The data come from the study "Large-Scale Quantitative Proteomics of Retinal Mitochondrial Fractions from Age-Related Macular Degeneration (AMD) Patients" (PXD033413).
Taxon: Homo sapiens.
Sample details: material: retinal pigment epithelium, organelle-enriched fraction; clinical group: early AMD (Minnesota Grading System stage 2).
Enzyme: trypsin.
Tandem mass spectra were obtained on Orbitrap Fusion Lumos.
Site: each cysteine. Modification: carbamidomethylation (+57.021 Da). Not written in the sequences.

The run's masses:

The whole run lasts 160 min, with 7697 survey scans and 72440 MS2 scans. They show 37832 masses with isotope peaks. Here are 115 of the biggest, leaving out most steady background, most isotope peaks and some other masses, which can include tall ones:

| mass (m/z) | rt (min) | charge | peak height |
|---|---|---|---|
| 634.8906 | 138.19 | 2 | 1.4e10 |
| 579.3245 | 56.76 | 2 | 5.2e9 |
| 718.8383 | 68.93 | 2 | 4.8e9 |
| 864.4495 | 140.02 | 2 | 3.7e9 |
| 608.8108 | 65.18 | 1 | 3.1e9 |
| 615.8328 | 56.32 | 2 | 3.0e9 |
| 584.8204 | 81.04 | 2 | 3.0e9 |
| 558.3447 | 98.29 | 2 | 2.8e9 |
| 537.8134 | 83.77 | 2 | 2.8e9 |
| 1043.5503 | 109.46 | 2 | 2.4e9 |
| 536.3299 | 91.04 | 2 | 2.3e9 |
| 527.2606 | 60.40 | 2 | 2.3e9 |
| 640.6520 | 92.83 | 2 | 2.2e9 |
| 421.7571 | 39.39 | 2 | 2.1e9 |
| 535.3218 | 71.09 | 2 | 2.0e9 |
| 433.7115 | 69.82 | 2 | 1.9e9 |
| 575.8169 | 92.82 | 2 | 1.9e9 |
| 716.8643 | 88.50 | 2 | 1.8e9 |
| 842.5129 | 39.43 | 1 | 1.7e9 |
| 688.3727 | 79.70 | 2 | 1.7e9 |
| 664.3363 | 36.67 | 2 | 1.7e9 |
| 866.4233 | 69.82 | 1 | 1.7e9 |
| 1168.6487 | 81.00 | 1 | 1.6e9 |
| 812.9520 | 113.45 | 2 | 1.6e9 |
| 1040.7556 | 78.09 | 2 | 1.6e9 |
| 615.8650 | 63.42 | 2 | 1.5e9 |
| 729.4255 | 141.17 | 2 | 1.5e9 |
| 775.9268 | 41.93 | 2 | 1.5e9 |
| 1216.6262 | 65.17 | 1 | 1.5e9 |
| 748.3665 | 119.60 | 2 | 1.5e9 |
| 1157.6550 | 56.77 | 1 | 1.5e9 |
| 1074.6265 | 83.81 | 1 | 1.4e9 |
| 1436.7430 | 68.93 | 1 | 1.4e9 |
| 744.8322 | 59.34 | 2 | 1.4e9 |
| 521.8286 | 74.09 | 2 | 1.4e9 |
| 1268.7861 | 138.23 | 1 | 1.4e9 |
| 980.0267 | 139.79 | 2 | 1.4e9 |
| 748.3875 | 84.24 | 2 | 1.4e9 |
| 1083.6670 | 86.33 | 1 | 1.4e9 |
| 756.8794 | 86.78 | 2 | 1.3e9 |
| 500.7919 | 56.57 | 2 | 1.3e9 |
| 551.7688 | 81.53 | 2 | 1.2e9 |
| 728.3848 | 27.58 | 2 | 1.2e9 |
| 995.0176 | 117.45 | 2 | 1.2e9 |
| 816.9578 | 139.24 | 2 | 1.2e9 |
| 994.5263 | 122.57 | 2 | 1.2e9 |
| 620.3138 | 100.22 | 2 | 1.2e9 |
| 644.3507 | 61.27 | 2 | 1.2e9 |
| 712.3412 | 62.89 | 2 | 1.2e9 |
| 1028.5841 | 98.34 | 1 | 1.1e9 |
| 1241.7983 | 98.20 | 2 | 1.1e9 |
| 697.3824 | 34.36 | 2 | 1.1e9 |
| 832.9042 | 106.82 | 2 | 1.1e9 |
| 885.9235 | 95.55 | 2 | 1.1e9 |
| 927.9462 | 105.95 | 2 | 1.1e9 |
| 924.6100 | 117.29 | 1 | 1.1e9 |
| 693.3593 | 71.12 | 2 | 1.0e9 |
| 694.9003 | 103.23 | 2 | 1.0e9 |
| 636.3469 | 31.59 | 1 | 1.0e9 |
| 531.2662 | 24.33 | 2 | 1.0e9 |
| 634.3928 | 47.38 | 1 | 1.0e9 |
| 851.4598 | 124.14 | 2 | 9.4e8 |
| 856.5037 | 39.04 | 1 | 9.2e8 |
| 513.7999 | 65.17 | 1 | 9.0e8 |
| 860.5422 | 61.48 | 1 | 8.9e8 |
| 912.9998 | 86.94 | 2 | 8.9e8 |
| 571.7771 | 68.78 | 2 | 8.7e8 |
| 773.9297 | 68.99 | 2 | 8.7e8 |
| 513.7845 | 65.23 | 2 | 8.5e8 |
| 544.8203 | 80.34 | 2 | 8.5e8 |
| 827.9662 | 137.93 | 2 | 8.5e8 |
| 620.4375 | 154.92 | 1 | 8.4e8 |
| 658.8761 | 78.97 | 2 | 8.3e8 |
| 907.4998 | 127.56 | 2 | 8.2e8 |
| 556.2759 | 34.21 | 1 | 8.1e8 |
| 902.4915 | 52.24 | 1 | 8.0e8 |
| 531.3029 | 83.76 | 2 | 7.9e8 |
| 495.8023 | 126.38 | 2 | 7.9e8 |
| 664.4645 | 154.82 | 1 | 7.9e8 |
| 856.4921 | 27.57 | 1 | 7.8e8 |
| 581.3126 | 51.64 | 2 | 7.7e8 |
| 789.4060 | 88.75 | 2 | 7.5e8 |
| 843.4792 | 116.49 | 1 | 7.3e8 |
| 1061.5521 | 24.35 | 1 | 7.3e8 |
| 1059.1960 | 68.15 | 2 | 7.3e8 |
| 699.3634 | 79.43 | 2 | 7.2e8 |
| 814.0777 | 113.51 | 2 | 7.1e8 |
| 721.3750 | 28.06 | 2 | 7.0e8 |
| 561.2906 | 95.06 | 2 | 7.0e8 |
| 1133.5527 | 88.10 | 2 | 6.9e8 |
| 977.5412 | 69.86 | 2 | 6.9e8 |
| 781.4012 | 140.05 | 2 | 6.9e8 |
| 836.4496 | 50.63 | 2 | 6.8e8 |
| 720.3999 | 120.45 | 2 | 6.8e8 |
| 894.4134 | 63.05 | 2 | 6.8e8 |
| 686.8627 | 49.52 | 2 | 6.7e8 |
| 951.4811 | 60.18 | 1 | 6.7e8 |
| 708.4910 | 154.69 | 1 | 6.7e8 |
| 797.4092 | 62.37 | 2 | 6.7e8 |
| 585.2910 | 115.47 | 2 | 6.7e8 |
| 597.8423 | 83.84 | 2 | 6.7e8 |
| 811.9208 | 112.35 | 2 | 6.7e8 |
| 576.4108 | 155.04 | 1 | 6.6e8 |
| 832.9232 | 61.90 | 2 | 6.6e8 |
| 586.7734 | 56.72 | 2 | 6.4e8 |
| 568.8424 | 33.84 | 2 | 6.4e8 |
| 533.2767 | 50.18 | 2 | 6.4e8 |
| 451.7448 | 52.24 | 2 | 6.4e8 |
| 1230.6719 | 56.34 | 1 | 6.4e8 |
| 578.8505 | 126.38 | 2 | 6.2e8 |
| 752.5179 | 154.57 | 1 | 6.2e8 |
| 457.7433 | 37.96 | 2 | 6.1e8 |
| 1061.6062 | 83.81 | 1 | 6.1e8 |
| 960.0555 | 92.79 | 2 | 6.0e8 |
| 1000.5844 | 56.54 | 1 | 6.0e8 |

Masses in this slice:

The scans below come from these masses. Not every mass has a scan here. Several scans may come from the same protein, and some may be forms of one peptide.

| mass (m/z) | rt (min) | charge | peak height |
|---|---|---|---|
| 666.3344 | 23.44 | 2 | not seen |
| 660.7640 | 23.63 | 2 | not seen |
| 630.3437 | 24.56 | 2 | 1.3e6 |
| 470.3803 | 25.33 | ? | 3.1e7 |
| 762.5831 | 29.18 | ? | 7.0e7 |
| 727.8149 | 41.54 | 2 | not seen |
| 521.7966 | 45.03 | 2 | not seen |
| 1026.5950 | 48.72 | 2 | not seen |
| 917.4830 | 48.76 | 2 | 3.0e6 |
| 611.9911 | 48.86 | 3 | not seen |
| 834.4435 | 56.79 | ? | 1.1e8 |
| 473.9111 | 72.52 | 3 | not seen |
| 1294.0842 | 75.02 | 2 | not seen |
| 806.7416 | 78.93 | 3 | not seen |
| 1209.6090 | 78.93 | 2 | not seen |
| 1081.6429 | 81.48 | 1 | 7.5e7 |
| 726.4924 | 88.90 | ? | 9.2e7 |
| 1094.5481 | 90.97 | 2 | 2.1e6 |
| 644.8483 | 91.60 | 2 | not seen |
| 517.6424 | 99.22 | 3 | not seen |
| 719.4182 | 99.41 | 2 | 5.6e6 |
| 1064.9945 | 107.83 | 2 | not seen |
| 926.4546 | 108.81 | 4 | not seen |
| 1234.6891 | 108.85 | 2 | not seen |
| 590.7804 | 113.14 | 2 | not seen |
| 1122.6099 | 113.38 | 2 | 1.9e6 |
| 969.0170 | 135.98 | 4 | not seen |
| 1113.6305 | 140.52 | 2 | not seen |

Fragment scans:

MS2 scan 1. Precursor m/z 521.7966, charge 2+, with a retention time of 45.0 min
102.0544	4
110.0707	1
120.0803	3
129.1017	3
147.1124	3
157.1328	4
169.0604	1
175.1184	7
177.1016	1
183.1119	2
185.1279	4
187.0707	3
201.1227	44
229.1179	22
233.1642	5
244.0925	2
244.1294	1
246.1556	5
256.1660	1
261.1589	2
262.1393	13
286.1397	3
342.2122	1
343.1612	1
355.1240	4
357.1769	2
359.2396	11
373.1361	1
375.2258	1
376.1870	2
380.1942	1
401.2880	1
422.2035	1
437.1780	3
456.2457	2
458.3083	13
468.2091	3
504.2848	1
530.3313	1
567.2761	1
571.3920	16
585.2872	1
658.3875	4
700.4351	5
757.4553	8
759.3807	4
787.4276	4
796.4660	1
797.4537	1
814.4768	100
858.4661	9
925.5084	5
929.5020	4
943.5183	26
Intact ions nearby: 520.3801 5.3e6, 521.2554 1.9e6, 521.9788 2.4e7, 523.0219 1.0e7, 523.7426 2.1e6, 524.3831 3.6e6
Match: VEGGELVIAR, near certain, 99%
Fragment assignments: 102.0544 = immonium E; 157.1328 = int IA-28; 169.0604 = int EG-18; 175.1184 = y1; 185.1279 = int IA; 187.0707 = int EG; 201.1227 = a2; 229.1179 = b2; 244.0925 = int EGG; 246.1556 = y2; 286.1397 = b3; 342.2122 = y3-17; 343.1612 = b4; 357.1769 = int GGEL; 359.2396 = y3; 373.1361 = int EGGE; 458.3083 = y4; 567.2761 = b6-18; 571.3920 = y5; 585.2872 = b6; 700.4351 = y6; 757.4553 = y7; 796.4660 = y8-18; 814.4768 = y8; 925.5084 = y9-18; 943.5183 = y9

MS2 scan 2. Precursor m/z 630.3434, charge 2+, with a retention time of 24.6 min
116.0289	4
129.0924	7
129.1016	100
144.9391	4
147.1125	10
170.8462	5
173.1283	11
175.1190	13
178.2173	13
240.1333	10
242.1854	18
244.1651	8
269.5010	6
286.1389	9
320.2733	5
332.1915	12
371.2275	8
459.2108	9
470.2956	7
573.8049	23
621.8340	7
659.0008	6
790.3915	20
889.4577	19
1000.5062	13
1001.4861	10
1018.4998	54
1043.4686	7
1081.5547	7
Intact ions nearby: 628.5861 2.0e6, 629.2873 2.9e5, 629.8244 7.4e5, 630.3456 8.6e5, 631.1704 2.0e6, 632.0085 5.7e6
Match: IKEVTEEVANK, near certain, 99%
Fragment assignments: 129.1016 = y1-18; 147.1125 = y1; 242.1854 = b2; 332.1915 = y3; 371.2275 = b3; 470.2956 = b4; 573.8049 = y10^2+; 621.8340 = p-17^2+; 790.3915 = y7; 889.4577 = y8; 1018.4998 = y9

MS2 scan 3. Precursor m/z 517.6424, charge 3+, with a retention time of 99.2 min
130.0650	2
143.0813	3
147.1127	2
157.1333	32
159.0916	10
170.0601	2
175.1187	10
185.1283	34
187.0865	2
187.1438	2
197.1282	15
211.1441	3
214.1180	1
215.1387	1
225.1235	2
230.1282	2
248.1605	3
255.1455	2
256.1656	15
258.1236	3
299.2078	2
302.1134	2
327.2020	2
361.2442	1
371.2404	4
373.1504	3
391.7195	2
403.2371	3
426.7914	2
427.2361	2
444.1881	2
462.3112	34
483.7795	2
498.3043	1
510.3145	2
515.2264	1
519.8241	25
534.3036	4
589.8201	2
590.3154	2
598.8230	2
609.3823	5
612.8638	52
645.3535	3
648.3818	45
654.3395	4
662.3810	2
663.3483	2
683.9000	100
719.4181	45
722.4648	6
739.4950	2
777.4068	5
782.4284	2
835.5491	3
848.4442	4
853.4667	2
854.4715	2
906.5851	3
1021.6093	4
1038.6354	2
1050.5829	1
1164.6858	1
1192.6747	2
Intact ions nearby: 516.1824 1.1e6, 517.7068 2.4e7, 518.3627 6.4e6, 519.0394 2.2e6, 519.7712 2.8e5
Match: LAAAWDALIVRPVR, near certain, 99%
Fragment assignments: 143.0813 = int AA; 157.1333 = a2; 159.0916 = immonium W; 175.1187 = y1; 185.1283 = b2; 197.1282 = int PV; 214.1180 = int AAA; 230.1282 = int AW-28; 256.1656 = b3; 258.1236 = int AW; 299.2078 = a4; 302.1134 = int WD; 327.2020 = b4; 371.2404 = y3; 373.1504 = int AWD; 426.7914 = y7^2+; 444.1881 = int AAWD; 462.3112 = y8^2+; 510.3145 = y4-17; 519.8241 = y9^2+; 609.3823 = y5-17; 612.8638 = y10^2+; 648.3818 = y11^2+; 683.9000 = y12^2+; 719.4181 = y13^2+; 722.4648 = y6-17; 739.4950 = y6; 835.5491 = y7-17; 906.5851 = y8-17; 1021.6093 = y9-17; 1038.6354 = y9

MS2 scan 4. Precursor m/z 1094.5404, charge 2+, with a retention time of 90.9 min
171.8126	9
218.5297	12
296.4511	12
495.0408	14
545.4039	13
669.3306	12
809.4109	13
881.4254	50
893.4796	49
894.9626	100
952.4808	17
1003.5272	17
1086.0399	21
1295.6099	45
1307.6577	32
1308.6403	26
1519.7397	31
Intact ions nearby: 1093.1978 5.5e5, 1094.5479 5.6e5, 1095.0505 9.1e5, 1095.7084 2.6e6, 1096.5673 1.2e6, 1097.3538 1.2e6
Match: FHDLRPDEVADLFQTTQR, very likely, 90%
Fragment assignments: 881.4254 = b7; 893.4796 = y7; 894.9626 = y15^2+; 952.4808 = y16^2+; 1086.0399 = p-17^2+; 1295.6099 = b11; 1307.6577 = y11; 1519.7397 = y13

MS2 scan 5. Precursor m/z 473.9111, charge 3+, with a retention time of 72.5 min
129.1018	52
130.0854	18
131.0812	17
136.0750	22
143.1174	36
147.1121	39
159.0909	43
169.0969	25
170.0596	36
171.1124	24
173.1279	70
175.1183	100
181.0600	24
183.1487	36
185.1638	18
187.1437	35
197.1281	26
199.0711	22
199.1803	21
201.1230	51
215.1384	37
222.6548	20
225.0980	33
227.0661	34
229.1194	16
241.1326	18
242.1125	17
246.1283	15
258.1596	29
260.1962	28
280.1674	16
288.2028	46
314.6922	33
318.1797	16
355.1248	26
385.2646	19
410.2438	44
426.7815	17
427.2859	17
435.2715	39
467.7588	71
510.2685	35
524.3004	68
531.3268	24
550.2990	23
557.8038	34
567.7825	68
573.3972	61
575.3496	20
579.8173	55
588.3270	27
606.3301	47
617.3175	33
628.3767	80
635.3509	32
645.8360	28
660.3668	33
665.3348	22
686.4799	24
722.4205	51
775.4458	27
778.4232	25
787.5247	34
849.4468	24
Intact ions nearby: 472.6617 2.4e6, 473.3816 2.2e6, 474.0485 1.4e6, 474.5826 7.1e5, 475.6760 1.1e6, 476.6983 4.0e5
Match: EDQIDRLDFIR, near certain, 99%
Fragment assignments: 175.1183 = y1; 227.0661 = b2-18; 288.2028 = y2; 355.1248 = b3-18; 410.2438 = y6^2+; 435.2715 = y3; 467.7588 = y7^2+; 524.3004 = y8^2+; 550.2990 = y4; 579.8173 = y9-17^2+; 588.3270 = y9^2+; 645.8360 = y10^2+

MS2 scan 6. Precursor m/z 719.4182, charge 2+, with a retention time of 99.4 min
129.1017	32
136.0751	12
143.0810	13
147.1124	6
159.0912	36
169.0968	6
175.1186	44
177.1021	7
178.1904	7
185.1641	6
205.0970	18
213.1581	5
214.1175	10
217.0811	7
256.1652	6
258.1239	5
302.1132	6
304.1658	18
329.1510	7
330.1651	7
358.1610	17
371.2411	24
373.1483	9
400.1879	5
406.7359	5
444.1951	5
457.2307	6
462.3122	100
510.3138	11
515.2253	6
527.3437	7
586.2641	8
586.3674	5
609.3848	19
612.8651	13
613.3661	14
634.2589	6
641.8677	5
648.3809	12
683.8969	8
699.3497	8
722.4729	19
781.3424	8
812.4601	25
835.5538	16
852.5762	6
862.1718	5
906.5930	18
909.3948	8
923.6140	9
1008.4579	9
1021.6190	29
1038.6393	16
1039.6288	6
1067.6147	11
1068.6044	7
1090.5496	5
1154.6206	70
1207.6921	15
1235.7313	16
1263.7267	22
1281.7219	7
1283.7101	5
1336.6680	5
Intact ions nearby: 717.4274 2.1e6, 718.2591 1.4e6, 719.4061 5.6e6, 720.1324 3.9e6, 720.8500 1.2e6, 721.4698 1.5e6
Against scan 3, the neutral mass is about 113.08 Da lighter. Shared peaks include that scan's y1, y3, y8^2+, y9, y10^2+, y11^2+ and y12^2+. Shifted by that mass: that scan's b3 to 143.0810 (b2 here), b4 to 214.1175 (b3 here).
Match: AAAWDALIVRPVR, near certain, 99%
Fragment assignments: 143.0810 = b2; 159.0912 = immonium W; 175.1186 = y1; 185.1641 = int IV-28; 213.1581 = int IV; 214.1175 = b3; 258.1239 = int AW; 302.1132 = int WD; 371.2411 = y3; 373.1483 = int AWD; 462.3122 = y8^2+; 510.3138 = y4-17; 515.2253 = b5; 527.3437 = y4; 586.2641 = b6; 609.3848 = y5-17; 612.8651 = y10^2+; 613.3661 = y10^2+ 13C; 648.3809 = y11^2+; 683.8969 = y12^2+; 699.3497 = b7; 722.4729 = y6-17; 835.5538 = y7-17; 852.5762 = y7; 906.5930 = y8-17; 923.6140 = y8; 1021.6190 = y9-17; 1038.6393 = y9; 1067.6147 = b10; 1207.6921 = y10-17; 1235.7313 = a12; 1263.7267 = b12

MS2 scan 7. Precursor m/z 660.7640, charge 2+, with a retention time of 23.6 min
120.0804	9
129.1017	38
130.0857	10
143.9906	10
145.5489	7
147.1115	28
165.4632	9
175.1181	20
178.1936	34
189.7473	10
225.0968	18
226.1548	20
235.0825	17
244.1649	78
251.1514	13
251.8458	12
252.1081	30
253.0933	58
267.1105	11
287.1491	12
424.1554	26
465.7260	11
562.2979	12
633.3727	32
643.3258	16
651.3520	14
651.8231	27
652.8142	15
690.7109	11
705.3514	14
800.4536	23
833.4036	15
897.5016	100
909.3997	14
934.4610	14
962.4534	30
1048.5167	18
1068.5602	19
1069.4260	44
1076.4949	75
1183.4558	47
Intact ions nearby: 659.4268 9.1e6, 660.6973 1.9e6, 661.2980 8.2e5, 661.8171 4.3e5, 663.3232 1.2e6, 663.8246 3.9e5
Match: HNCMENSICR, very likely, 90%
Fragment assignments: 175.1181 = y1; 235.0825 = b2-17; 252.1081 = b2; 909.3997 = y7; 1069.4260 = y8; 1183.4558 = y9

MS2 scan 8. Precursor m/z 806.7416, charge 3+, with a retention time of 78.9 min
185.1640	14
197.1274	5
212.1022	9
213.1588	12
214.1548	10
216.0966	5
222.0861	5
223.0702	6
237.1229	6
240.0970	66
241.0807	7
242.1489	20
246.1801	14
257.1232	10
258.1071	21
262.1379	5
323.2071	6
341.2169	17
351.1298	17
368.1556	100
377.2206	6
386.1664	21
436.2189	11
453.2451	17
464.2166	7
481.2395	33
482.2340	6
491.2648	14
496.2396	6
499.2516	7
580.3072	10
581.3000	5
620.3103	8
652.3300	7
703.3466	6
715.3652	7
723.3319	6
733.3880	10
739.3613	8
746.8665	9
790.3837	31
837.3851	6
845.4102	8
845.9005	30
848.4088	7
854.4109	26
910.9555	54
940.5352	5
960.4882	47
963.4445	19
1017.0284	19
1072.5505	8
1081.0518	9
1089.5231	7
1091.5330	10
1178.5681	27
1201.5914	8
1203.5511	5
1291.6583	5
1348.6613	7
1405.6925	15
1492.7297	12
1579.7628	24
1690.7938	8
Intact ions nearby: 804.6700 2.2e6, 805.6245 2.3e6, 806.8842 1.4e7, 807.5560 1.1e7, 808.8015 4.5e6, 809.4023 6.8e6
Match: EQQIVIQSSGGLSKDDIENMVK, near certain, 99%
Fragment assignments: 185.1640 = int IV-28; 213.1588 = int IV; 214.1548 = int QI-28; 216.0966 = int QS; 240.0970 = b2-18; 241.0807 = b2-17; 242.1489 = int QI; 246.1801 = y2; 257.1232 = int QQ; 258.1071 = b2; 341.2169 = int QIV; 368.1556 = b3-18; 377.2206 = y3; 386.1664 = b3; 481.2395 = b4-18; 491.2648 = y4; 499.2516 = b4; 580.3072 = b5-18; 620.3103 = y5; 703.3466 = y13^2+; 733.3880 = y6; 746.8665 = y14^2+; 790.3837 = y15^2+; 845.4102 = y16-18^2+; 845.9005 = y16-17^2+; 848.4088 = y7; 854.4109 = y16^2+; 910.9555 = y17^2+; 960.4882 = y18^2+; 963.4445 = y8; 1017.0284 = y19^2+; 1072.5505 = y20-17^2+; 1081.0518 = y20^2+; 1091.5330 = y9; 1178.5681 = y10; 1291.6583 = y11; 1348.6613 = y12; 1405.6925 = y13; 1492.7297 = y14; 1579.7628 = y15; 1690.7938 = y16-17

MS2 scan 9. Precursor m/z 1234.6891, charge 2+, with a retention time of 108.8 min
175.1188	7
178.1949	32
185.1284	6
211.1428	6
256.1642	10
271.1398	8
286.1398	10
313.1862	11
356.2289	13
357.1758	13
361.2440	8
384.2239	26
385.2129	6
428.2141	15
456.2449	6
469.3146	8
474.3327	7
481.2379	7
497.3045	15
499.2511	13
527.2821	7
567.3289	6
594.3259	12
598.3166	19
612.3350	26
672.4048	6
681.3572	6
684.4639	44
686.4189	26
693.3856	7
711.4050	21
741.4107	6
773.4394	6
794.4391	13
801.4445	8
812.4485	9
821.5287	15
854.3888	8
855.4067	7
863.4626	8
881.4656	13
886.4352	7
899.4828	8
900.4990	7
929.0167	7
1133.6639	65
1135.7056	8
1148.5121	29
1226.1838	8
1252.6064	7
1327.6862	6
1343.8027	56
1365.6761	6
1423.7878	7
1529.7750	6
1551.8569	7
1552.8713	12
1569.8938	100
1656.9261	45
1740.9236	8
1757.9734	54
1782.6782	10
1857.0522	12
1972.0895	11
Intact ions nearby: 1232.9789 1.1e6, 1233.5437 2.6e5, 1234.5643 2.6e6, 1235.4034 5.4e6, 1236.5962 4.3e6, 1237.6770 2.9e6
Match: IAAAGLDVTSPEPLPTNHPLLTLK, near certain, 98%
Fragment assignments: 185.1284 = b2; 211.1428 = int PL; 256.1642 = b3; 271.1398 = int AAAG; 286.1398 = int GLD; 313.1862 = int AAGL; 356.2289 = a5; 357.1758 = int AGLD; 361.2440 = y3; 384.2239 = b5; 469.3146 = a6; 474.3327 = y4; 497.3045 = b6; 594.3259 = b7-18; 612.3350 = b7; 672.4048 = y12^2+; 684.4639 = y6; 693.3856 = b8-18; 711.4050 = b8; 794.4391 = b9-18; 812.4485 = b9; 821.5287 = y7; 881.4656 = b10-18; 899.4828 = b10; 929.0167 = y17^2+; 1133.6639 = y10; 1226.1838 = p-17^2+; 1343.8027 = y12; 1552.8713 = y14-17; 1569.8938 = y14; 1656.9261 = y15; 1757.9734 = y16; 1857.0522 = y17; 1972.0895 = y18

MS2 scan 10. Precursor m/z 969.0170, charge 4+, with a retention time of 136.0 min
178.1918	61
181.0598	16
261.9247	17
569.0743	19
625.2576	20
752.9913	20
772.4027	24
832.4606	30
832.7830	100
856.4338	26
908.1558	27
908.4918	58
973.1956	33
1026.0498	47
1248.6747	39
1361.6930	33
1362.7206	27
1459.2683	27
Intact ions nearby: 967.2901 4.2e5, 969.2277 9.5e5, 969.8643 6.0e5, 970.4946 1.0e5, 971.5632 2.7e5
Match: LQVGCAQVVPVPEPPLHPVVPDLPSSVVFPDREAAR selected as M+1, toss-up, 60%
Fragment assignments: 772.4027 = y14^2+; 832.4606 = y23^3+; 856.4338 = b8; 973.1956 = y27^3+; 1026.0498 = y19^2+; 1248.6747 = b12; 1459.2683 = y27^2+

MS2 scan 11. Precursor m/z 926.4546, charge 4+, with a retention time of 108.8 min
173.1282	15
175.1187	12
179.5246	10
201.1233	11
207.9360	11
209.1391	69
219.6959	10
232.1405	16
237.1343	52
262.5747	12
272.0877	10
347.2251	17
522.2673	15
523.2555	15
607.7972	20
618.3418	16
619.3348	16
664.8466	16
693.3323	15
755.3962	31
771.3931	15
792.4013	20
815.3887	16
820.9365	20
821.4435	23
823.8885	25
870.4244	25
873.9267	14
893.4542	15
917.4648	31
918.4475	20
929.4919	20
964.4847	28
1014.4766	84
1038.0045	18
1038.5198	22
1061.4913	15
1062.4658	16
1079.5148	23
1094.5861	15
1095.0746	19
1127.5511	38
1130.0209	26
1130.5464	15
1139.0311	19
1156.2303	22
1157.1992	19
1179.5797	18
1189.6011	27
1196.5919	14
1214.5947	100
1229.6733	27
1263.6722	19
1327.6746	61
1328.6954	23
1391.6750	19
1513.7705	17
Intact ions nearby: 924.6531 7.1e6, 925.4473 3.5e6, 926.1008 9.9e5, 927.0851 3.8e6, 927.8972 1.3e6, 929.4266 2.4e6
Match: HVGDLGNVTADKD[Dehydrated]GVADVSIEDSVISLSGDHCIIGR, long shot, 30% or HVGDLGNVTADKDGVAD[Dehydrated]VSIEDSVISLSGDHCIIGR, long shot, 30% or HVGDLGNVTAD[Dehydrated]KDGVADVSIEDSVISLSGDHCIIGR, long shot, 20%
Fragment assignments (best match): 173.1282 = int VT-28; 175.1187 = y1; 201.1233 = int VT; 209.1391 = a2; 232.1405 = y2; 237.1343 = b2; 522.2673 = b5; 607.7972 = y11^2+; 618.3418 = y5; 693.3323 = b7; 755.3962 = y6; 792.4013 = b8; 823.8885 = b17^2+; 870.4244 = y7; 893.4542 = b9; 964.4847 = b10; 1014.4766 = y9; 1038.0045 = b21^2+; 1061.4913 = b11-18; 1079.5148 = b11; 1127.5511 = y10; 1130.0209 = b23-18^2+; 1139.0311 = b23^2+; 1156.2303 = y34^3+; 1189.6011 = b12-18; 1196.5919 = y11-18; 1214.5947 = y11; 1327.6746 = y12; 1513.7705 = y14

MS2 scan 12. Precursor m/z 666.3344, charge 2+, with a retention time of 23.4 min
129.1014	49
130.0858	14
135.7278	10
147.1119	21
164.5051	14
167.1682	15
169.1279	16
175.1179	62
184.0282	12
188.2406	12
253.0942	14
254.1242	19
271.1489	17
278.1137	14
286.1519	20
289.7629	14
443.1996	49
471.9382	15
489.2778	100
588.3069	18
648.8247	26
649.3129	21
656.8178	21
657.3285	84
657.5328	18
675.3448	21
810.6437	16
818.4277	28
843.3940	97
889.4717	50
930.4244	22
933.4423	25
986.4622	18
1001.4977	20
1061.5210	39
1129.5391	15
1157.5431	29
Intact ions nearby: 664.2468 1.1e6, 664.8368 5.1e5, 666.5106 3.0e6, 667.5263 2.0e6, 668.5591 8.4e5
Match: NRGDLTADSVQR, near certain, 99%
Fragment assignments: 175.1179 = y1; 254.1242 = b2-17; 271.1489 = b2; 286.1519 = y2-17; 443.1996 = b4; 489.2778 = y4; 657.3285 = b6; 675.3448 = y6; 843.3940 = b8; 889.4717 = y8; 930.4244 = b9; 1061.5210 = y10; 1157.5431 = b11

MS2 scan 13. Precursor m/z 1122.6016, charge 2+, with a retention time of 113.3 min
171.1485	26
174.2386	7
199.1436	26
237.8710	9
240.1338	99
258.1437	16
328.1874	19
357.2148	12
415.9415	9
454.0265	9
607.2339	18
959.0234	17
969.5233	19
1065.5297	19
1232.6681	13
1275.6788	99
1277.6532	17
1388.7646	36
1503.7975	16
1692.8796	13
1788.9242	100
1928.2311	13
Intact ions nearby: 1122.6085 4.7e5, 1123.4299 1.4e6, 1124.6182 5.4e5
Match: VVEKPSTDLPLGTTFWLGQR, very likely, 90%
Fragment assignments: 171.1485 = a2; 199.1436 = b2; 240.1338 = int EK-18; 258.1437 = int EK; 328.1874 = b3; 357.2148 = int VEK; 959.0234 = y17^2+; 969.5233 = b9; 1065.5297 = y9; 1275.6788 = y11; 1388.7646 = y12; 1503.7975 = y13; 1788.9242 = y16

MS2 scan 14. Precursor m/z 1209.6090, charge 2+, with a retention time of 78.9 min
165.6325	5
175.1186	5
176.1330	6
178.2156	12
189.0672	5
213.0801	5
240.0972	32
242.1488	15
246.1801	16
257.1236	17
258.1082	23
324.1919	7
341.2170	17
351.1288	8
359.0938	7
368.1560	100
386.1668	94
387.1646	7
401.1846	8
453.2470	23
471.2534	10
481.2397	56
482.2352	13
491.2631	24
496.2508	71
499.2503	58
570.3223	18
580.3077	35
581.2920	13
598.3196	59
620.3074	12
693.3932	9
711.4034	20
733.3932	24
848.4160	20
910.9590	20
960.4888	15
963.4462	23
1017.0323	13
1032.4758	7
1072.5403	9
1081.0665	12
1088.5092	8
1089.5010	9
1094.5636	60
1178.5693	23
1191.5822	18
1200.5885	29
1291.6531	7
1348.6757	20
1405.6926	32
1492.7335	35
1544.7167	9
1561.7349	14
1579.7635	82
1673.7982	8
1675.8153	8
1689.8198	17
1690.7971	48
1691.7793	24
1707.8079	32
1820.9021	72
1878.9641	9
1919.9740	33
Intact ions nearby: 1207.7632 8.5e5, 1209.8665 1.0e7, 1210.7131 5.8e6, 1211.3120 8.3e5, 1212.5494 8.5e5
The same neutral mass as scan 8, in a different charge state and at about the same time. Shared peaks include scan 8's y12, y13, y14, y15, y17^2+, y18^2+, y19^2+ and y20^2+.
Match: EQQIVIQSSGGLSKDDIENMVK, near certain, 99%
Fragment assignments: 240.0972 = b2-18; 242.1488 = int QI; 246.1801 = y2; 257.1236 = int QQ; 258.1082 = b2; 341.2170 = int QIV; 368.1560 = b3-18; 386.1668 = b3; 471.2534 = a4; 481.2397 = b4-18; 491.2631 = y4; 499.2503 = b4; 570.3223 = a5; 580.3077 = b5-18; 581.2920 = b5-17; 598.3196 = b5; 620.3074 = y5; 693.3932 = b6-18; 711.4034 = b6; 733.3932 = y6; 848.4160 = y7; 910.9590 = y17^2+; 960.4888 = y18^2+; 963.4462 = y8; 1017.0323 = y19^2+; 1072.5403 = y20-17^2+; 1081.0665 = y20^2+; 1178.5693 = y10; 1291.6531 = y11; 1348.6757 = y12; 1405.6926 = y13; 1492.7335 = y14; 1579.7635 = y15; 1689.8198 = y16-18; 1690.7971 = y16-17; 1707.8079 = y16; 1820.9021 = y17; 1919.9740 = y18

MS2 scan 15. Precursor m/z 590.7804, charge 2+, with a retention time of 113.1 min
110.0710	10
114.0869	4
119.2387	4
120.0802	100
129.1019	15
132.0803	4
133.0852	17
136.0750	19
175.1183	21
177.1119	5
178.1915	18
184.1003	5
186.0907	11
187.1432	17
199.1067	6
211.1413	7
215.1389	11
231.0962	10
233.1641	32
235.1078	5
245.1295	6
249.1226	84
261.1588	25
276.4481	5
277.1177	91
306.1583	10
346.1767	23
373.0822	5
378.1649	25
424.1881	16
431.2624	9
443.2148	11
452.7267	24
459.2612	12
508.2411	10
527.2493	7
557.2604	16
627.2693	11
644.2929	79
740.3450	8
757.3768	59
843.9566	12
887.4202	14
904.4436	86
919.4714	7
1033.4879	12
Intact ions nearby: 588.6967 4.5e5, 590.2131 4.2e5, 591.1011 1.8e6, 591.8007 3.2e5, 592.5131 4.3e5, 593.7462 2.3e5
Match: FEFLSNHMR, near certain, 99%
Fragment assignments: 110.0710 = immonium H; 120.0802 = immonium F; 175.1183 = y1; 233.1641 = int FL-28; 249.1226 = a2; 261.1588 = int FL; 277.1177 = b2; 306.1583 = y2; 424.1881 = b3; 443.2148 = y3; 452.7267 = y7^2+; 508.2411 = y8-18^2+; 557.2604 = y4; 627.2693 = y5-17; 644.2929 = y5; 740.3450 = y6-17; 757.3768 = y6; 887.4202 = y7-17; 904.4436 = y7; 1033.4879 = y8

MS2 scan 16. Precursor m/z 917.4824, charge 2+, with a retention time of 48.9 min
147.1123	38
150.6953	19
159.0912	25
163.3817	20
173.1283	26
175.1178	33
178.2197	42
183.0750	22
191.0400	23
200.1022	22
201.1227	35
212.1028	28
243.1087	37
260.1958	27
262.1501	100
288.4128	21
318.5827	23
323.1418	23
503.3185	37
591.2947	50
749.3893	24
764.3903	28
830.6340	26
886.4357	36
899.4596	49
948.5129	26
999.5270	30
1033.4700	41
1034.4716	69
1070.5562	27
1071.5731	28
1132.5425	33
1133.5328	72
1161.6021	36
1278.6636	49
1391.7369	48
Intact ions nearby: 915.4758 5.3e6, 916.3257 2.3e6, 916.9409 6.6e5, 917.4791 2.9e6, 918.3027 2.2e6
Match: TVNQLAHALHMDKDLK, near certain, 99%
Fragment assignments: 147.1123 = y1; 173.1283 = a2; 201.1227 = b2; 260.1958 = y2; 503.3185 = y4; 749.3893 = y6; 764.3903 = b7; 886.4357 = y7; 948.5129 = b9; 999.5270 = y8; 1070.5562 = y9; 1278.6636 = y11; 1391.7369 = y12

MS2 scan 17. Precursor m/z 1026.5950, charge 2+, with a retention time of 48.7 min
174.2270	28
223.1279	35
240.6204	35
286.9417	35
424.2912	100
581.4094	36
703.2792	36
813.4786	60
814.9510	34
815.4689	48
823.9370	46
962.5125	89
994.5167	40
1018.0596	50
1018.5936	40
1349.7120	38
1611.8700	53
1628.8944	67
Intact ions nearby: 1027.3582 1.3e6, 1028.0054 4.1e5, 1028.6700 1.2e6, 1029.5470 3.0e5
Match: KPVVPGHVLVCPLRPVER, toss-up, 60%
Fragment assignments: 424.2912 = b4; 814.9510 = y14^2+; 1611.8700 = y14-17; 1628.8944 = y14

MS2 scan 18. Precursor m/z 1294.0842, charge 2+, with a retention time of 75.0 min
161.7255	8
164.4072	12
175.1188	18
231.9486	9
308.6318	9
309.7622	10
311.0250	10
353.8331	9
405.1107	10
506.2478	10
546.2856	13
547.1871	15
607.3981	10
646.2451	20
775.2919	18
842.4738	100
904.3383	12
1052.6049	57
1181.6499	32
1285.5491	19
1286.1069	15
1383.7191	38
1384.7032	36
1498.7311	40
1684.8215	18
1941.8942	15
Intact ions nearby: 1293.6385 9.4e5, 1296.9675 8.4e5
Match: AADCEVEQWDSDEPIPAKELER, near certain, 99%
Fragment assignments: 175.1188 = y1; 546.2856 = y4; 547.1871 = b5; 646.2451 = b6; 775.2919 = b7; 842.4738 = y7; 1052.6049 = y9; 1181.6499 = y10; 1285.5491 = p-17^2+; 1383.7191 = y12; 1498.7311 = y13; 1684.8215 = y14; 1941.8942 = y16

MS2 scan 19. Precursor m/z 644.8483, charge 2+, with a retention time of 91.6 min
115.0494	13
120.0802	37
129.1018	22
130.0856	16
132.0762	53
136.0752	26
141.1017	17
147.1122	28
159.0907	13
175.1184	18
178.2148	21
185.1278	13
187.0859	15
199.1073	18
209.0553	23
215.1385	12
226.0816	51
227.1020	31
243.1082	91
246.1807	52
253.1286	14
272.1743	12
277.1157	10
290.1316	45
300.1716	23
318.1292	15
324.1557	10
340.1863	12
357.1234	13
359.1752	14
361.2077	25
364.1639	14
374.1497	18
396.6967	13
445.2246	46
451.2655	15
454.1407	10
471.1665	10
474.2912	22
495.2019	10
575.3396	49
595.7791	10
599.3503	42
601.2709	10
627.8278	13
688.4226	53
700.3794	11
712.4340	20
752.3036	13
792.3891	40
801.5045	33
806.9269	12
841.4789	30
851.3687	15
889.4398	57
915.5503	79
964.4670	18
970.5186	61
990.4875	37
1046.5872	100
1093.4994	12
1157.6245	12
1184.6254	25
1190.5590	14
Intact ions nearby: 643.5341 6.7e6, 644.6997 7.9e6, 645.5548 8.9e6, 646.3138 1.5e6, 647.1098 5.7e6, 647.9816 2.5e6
Match: NQMNLLTLDVK, near certain, 99%
Fragment assignments: 129.1018 = y1-18; 130.0856 = y1-17; 147.1122 = y1; 226.0816 = b2-17; 243.1082 = b2; 246.1807 = y2; 357.1234 = b3-17; 359.1752 = int MNL; 361.2077 = y3; 374.1497 = b3; 471.1665 = b4-17; 474.2912 = y4; 575.3396 = y5; 601.2709 = b5; 688.4226 = y6; 801.5045 = y7; 915.5503 = y8; 1046.5872 = y9; 1157.6245 = y10-17
Likely interfering peptide: LWTPPEDYRL, 2+, precursor 645.33. Ions: 300.1716 = b2; 451.2655 = y3; 792.3891 = y6; 889.4398 = y7; 990.4875 = y8

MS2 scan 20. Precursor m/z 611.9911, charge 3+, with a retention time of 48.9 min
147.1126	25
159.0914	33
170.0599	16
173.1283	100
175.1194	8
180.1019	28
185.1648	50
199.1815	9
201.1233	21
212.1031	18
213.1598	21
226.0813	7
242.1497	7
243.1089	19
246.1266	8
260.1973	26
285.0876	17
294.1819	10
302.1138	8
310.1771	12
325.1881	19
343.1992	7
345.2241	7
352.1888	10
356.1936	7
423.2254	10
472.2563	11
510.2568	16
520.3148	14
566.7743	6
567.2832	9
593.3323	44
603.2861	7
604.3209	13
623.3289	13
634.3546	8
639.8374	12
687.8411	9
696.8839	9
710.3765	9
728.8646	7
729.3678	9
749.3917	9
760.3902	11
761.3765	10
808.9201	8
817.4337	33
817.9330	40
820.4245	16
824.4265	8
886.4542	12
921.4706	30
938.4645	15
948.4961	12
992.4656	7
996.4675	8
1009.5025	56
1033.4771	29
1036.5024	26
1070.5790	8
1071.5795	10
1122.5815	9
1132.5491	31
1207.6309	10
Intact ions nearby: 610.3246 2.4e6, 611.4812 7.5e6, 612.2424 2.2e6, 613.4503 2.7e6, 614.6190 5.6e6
The same neutral mass as scan 16, in a different charge state and at about the same time. Recurring here: scan 16's b2, y1, y2, y6, y7 and y9.
Match: TVNQLAHALHMDKDLK, near certain, 99%
Fragment assignments: 147.1126 = y1; 173.1283 = a2; 201.1233 = b2; 260.1973 = y2; 356.1936 = int NQL; 604.3209 = y10^2+; 639.8374 = y11^2+; 749.3917 = y6; 808.9201 = y14-17^2+; 817.4337 = y14^2+; 817.9330 = y14^2+ 13C; 886.4542 = y7; 1070.5790 = y9; 1071.5795 = y9 13C; 1207.6309 = y10
Likely interfering peptide: WDTGENPIYK, 2+, precursor 611.79. Ions: 302.1138 = b2; 310.1771 = y2; 520.3148 = y4; 820.4245 = y7; 921.4706 = y8; 1036.5024 = y9

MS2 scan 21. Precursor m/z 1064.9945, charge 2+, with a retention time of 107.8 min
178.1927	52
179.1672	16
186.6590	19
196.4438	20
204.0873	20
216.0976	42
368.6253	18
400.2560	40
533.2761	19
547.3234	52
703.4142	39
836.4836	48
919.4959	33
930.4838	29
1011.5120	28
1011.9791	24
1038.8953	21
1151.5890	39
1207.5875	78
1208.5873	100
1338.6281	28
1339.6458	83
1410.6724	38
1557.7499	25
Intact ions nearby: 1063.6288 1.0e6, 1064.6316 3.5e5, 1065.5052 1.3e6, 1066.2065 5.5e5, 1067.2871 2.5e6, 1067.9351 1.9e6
Match: TNLDEFAMGSGSTDGVFGPVK, very likely, 90%
Fragment assignments: 216.0976 = b2; 400.2560 = y4; 547.3234 = y5; 703.4142 = y7; 919.4959 = y9; 1207.5875 = y13; 1208.5873 = y13 13C; 1338.6281 = y14

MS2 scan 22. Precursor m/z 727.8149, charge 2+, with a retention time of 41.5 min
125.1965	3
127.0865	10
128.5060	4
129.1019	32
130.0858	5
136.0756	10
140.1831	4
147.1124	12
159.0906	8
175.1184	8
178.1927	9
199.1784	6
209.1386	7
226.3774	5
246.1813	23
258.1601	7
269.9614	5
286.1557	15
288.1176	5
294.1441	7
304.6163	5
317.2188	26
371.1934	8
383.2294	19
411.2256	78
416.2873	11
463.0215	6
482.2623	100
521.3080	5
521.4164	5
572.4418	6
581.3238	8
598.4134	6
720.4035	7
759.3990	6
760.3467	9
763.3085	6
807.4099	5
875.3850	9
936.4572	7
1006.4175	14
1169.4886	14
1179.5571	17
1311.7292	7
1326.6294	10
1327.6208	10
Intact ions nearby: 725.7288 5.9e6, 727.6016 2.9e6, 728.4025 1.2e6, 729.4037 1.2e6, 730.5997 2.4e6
Match: VWYMDGYHNNR, near certain, 99%
Fragment assignments: 136.0756 = immonium Y; 159.0906 = immonium W; 175.1184 = y1; 258.1601 = a2; 286.1557 = b2; 760.3467 = y6; 875.3850 = y7; 1006.4175 = y8; 1169.4886 = y9

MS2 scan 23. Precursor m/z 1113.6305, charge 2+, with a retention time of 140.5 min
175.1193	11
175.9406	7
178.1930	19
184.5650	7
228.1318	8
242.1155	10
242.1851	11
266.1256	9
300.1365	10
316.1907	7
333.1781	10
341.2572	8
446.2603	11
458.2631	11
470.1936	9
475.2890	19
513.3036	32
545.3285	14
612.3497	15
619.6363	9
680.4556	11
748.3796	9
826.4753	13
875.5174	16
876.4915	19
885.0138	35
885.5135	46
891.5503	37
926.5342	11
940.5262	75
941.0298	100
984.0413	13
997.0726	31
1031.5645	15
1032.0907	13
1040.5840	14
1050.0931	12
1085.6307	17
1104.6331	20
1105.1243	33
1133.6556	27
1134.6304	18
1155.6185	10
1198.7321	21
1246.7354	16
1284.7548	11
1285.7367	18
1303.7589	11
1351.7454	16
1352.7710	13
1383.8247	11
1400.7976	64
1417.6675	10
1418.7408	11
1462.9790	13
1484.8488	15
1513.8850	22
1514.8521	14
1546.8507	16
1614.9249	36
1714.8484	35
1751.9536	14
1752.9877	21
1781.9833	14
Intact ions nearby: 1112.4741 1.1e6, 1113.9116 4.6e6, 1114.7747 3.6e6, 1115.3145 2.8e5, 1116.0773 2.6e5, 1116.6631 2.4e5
Match: [Gln->pyro-Glu]-QGGLGPIRIPLLSDLTHQISK, near certain, 99%
Fragment assignments: 458.2631 = y4-17; 475.2890 = y4; 612.3497 = y5; 826.4753 = y7; 875.5174 = b9; 876.4915 = b17^2+; 940.5262 = b18^2+; 941.0298 = b18^2+ 13C; 997.0726 = b19^2+; 1031.5645 = b20-18^2+; 1040.5840 = b20^2+; 1085.6307 = b11; 1104.6331 = p-18^2+; 1105.1243 = p-17^2+; 1198.7321 = b12; 1351.7454 = y12; 1400.7976 = b14; 1513.8850 = b15; 1614.9249 = b16; 1751.9536 = b17

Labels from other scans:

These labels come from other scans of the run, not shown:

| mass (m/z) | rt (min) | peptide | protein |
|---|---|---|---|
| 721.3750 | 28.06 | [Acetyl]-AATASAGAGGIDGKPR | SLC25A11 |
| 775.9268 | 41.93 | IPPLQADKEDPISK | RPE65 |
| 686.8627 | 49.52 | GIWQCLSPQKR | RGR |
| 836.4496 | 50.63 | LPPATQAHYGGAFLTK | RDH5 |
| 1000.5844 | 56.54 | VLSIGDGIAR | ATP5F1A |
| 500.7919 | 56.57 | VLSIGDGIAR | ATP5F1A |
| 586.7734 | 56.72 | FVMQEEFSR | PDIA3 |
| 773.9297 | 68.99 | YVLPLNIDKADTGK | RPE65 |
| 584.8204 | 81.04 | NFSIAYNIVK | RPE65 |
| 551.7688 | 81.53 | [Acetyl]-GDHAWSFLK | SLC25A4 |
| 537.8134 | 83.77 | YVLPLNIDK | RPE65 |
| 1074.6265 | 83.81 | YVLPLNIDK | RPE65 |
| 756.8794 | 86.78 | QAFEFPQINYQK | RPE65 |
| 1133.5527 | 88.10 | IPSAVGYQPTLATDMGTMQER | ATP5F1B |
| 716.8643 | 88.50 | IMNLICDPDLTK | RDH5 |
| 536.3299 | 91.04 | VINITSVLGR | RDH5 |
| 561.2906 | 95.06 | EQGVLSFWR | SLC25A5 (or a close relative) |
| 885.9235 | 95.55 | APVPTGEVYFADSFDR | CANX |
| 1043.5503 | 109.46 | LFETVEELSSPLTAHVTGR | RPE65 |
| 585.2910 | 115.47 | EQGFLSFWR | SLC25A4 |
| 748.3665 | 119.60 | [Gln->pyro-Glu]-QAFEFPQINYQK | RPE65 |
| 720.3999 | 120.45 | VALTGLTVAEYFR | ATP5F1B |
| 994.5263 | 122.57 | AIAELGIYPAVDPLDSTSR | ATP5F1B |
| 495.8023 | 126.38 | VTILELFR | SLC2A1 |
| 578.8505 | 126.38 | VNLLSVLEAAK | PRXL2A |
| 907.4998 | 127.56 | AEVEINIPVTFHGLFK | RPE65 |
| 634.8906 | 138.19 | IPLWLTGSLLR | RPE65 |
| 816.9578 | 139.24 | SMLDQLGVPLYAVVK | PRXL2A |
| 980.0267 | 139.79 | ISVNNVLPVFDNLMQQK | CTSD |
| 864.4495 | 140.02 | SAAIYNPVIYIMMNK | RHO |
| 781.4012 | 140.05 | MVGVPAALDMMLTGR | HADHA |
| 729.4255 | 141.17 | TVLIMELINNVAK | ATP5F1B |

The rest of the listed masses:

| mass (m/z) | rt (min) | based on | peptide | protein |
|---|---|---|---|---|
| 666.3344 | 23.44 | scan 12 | NRGDLTADSVQR | CAMLG |
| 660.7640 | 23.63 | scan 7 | HNCMENSICR | NELL2 |
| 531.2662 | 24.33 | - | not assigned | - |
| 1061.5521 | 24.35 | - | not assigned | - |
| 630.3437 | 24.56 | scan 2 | IKEVTEEVANK | MFN1 |
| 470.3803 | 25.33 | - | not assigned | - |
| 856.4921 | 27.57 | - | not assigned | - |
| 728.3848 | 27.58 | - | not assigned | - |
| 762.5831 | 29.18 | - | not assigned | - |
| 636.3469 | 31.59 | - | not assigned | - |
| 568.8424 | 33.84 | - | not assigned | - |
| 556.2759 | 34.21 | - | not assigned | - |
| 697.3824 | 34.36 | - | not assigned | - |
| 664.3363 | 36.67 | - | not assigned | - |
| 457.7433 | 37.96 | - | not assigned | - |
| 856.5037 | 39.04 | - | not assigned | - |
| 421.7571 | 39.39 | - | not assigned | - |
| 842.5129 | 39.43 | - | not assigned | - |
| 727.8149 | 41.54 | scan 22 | VWYMDGYHNNR | OLFM1 |
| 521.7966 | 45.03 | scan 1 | VEGGELVIAR | MPP2 |
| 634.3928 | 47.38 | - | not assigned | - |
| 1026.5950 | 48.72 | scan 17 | KPVVPGHVLVCPLRPVER (uncertain) | FHIT, if the peptide is right |
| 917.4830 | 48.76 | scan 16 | TVNQLAHALHMDKDLK | MFN1 |
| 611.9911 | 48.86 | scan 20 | TVNQLAHALHMDKDLK | MFN1 |
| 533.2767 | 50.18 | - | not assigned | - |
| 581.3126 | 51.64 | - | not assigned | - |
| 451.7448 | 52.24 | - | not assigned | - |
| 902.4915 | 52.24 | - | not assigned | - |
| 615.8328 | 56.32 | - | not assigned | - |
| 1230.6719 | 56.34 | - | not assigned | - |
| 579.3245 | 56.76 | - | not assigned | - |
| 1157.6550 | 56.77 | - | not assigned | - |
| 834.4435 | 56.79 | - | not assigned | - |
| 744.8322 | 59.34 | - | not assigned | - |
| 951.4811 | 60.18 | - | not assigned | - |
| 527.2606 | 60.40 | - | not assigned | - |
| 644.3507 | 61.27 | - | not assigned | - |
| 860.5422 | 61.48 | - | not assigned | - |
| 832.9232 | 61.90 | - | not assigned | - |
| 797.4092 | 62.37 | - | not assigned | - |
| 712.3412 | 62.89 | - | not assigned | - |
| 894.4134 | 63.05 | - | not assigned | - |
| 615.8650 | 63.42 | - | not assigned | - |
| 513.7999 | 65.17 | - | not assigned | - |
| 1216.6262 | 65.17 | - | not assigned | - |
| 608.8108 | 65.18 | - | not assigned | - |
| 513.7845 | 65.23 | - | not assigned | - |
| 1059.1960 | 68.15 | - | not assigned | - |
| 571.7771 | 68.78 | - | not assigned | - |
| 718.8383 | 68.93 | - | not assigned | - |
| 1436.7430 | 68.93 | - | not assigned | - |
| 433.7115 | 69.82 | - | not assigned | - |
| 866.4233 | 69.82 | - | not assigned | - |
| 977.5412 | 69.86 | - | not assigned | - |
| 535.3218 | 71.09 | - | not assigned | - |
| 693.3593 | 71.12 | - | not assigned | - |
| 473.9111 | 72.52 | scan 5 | EDQIDRLDFIR | MFN1 |
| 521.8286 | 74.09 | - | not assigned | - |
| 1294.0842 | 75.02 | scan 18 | AADCEVEQWDSDEPIPAKELER | GRHPR |
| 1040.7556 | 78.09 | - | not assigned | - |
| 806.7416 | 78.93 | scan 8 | EQQIVIQSSGGLSKDDIENMVK | HSPA9 |
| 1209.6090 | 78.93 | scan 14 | EQQIVIQSSGGLSKDDIENMVK | HSPA9 |
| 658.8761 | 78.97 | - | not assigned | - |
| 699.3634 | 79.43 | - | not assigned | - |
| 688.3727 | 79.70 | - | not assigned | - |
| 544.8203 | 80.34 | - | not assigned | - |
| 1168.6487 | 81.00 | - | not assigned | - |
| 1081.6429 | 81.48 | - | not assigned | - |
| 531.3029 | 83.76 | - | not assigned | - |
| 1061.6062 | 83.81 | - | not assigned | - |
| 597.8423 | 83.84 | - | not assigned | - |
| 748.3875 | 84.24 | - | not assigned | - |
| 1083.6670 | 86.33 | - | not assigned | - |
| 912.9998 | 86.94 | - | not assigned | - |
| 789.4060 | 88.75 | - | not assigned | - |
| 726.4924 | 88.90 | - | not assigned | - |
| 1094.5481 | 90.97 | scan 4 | FHDLRPDEVADLFQTTQR | FHIT |
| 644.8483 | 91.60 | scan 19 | NQMNLLTLDVK | MFN1 |
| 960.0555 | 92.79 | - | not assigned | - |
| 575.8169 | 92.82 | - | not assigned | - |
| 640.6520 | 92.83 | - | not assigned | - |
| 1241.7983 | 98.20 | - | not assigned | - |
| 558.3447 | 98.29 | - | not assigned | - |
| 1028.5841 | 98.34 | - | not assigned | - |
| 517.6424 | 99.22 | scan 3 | LAAAWDALIVRPVR | ADPGK |
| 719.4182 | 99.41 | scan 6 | AAAWDALIVRPVR | ADPGK |
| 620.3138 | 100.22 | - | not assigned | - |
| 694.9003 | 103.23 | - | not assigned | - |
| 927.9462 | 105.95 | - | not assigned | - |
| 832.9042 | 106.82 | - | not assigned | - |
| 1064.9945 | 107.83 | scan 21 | TNLDEFAMGSGSTDGVFGPVK | QRSL1 |
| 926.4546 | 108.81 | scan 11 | HVGDLGNVTADKD[Dehydrated]GVADVSIEDSVISLSGDHCIIGR (site uncertain) | SOD1 |
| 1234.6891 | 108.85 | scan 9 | IAAAGLDVTSPEPLPTNHPLLTLK | GRHPR |
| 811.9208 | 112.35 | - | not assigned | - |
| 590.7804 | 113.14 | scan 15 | FEFLSNHMR | SLC25A1 |
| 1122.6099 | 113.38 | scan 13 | VVEKPSTDLPLGTTFWLGQR | NELL2 |
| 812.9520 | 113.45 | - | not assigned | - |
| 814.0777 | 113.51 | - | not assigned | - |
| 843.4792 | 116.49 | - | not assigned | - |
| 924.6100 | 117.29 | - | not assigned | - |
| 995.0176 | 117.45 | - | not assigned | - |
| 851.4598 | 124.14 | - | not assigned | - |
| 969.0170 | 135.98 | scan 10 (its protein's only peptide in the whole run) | LQVGCAQVVPVPEPPLHPVVPDLPSSVVFPDREAAR selected as M+1 (uncertain) | CMPK2, if the peptide is right (rests on one peptide) |
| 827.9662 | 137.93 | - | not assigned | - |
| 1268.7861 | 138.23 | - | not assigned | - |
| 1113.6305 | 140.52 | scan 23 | [Gln->pyro-Glu]-QGGLGPIRIPLLSDLTHQISK | PRDX4 |
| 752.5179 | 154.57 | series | likely a PEG-type polymer or detergent, one of a series 44.026 Da apart in neutral mass | - |
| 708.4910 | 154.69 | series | likely a PEG-type polymer or detergent, one of a series 44.026 Da apart in neutral mass | - |
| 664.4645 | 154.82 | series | likely a PEG-type polymer or detergent, one of a series 44.026 Da apart in neutral mass | - |
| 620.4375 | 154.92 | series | likely a PEG-type polymer or detergent, one of a series 44.026 Da apart in neutral mass | - |
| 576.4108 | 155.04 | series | likely a PEG-type polymer or detergent, one of a series 44.026 Da apart in neutral mass | - |

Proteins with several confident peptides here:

- Scans 2, 5, 16, 19 and 20: 4 peptides of Mitofusin-1 (MFN1, Q8IWA4). These scans cover residues 138-153, 374-395 and 398-408 of its 741 residues.
- Scans 3 and 6: 2 peptides of ADP-dependent glucokinase (ADPGK, Q9BRR6). These scans cover residues 57-70 of its 497 residues.
- Scans 7 and 13: 2 peptides of Protein kinase C-binding protein NELL2 (NELL2, Q99435). These scans cover residues 175-194 and 405-414 of its 816 residues.
- Scans 9 and 18: 2 peptides of Glyoxylate reductase/hydroxypyruvate reductase (GRHPR, Q9UBQ7). These scans cover residues 26-47 and 263-286 of its 328 residues.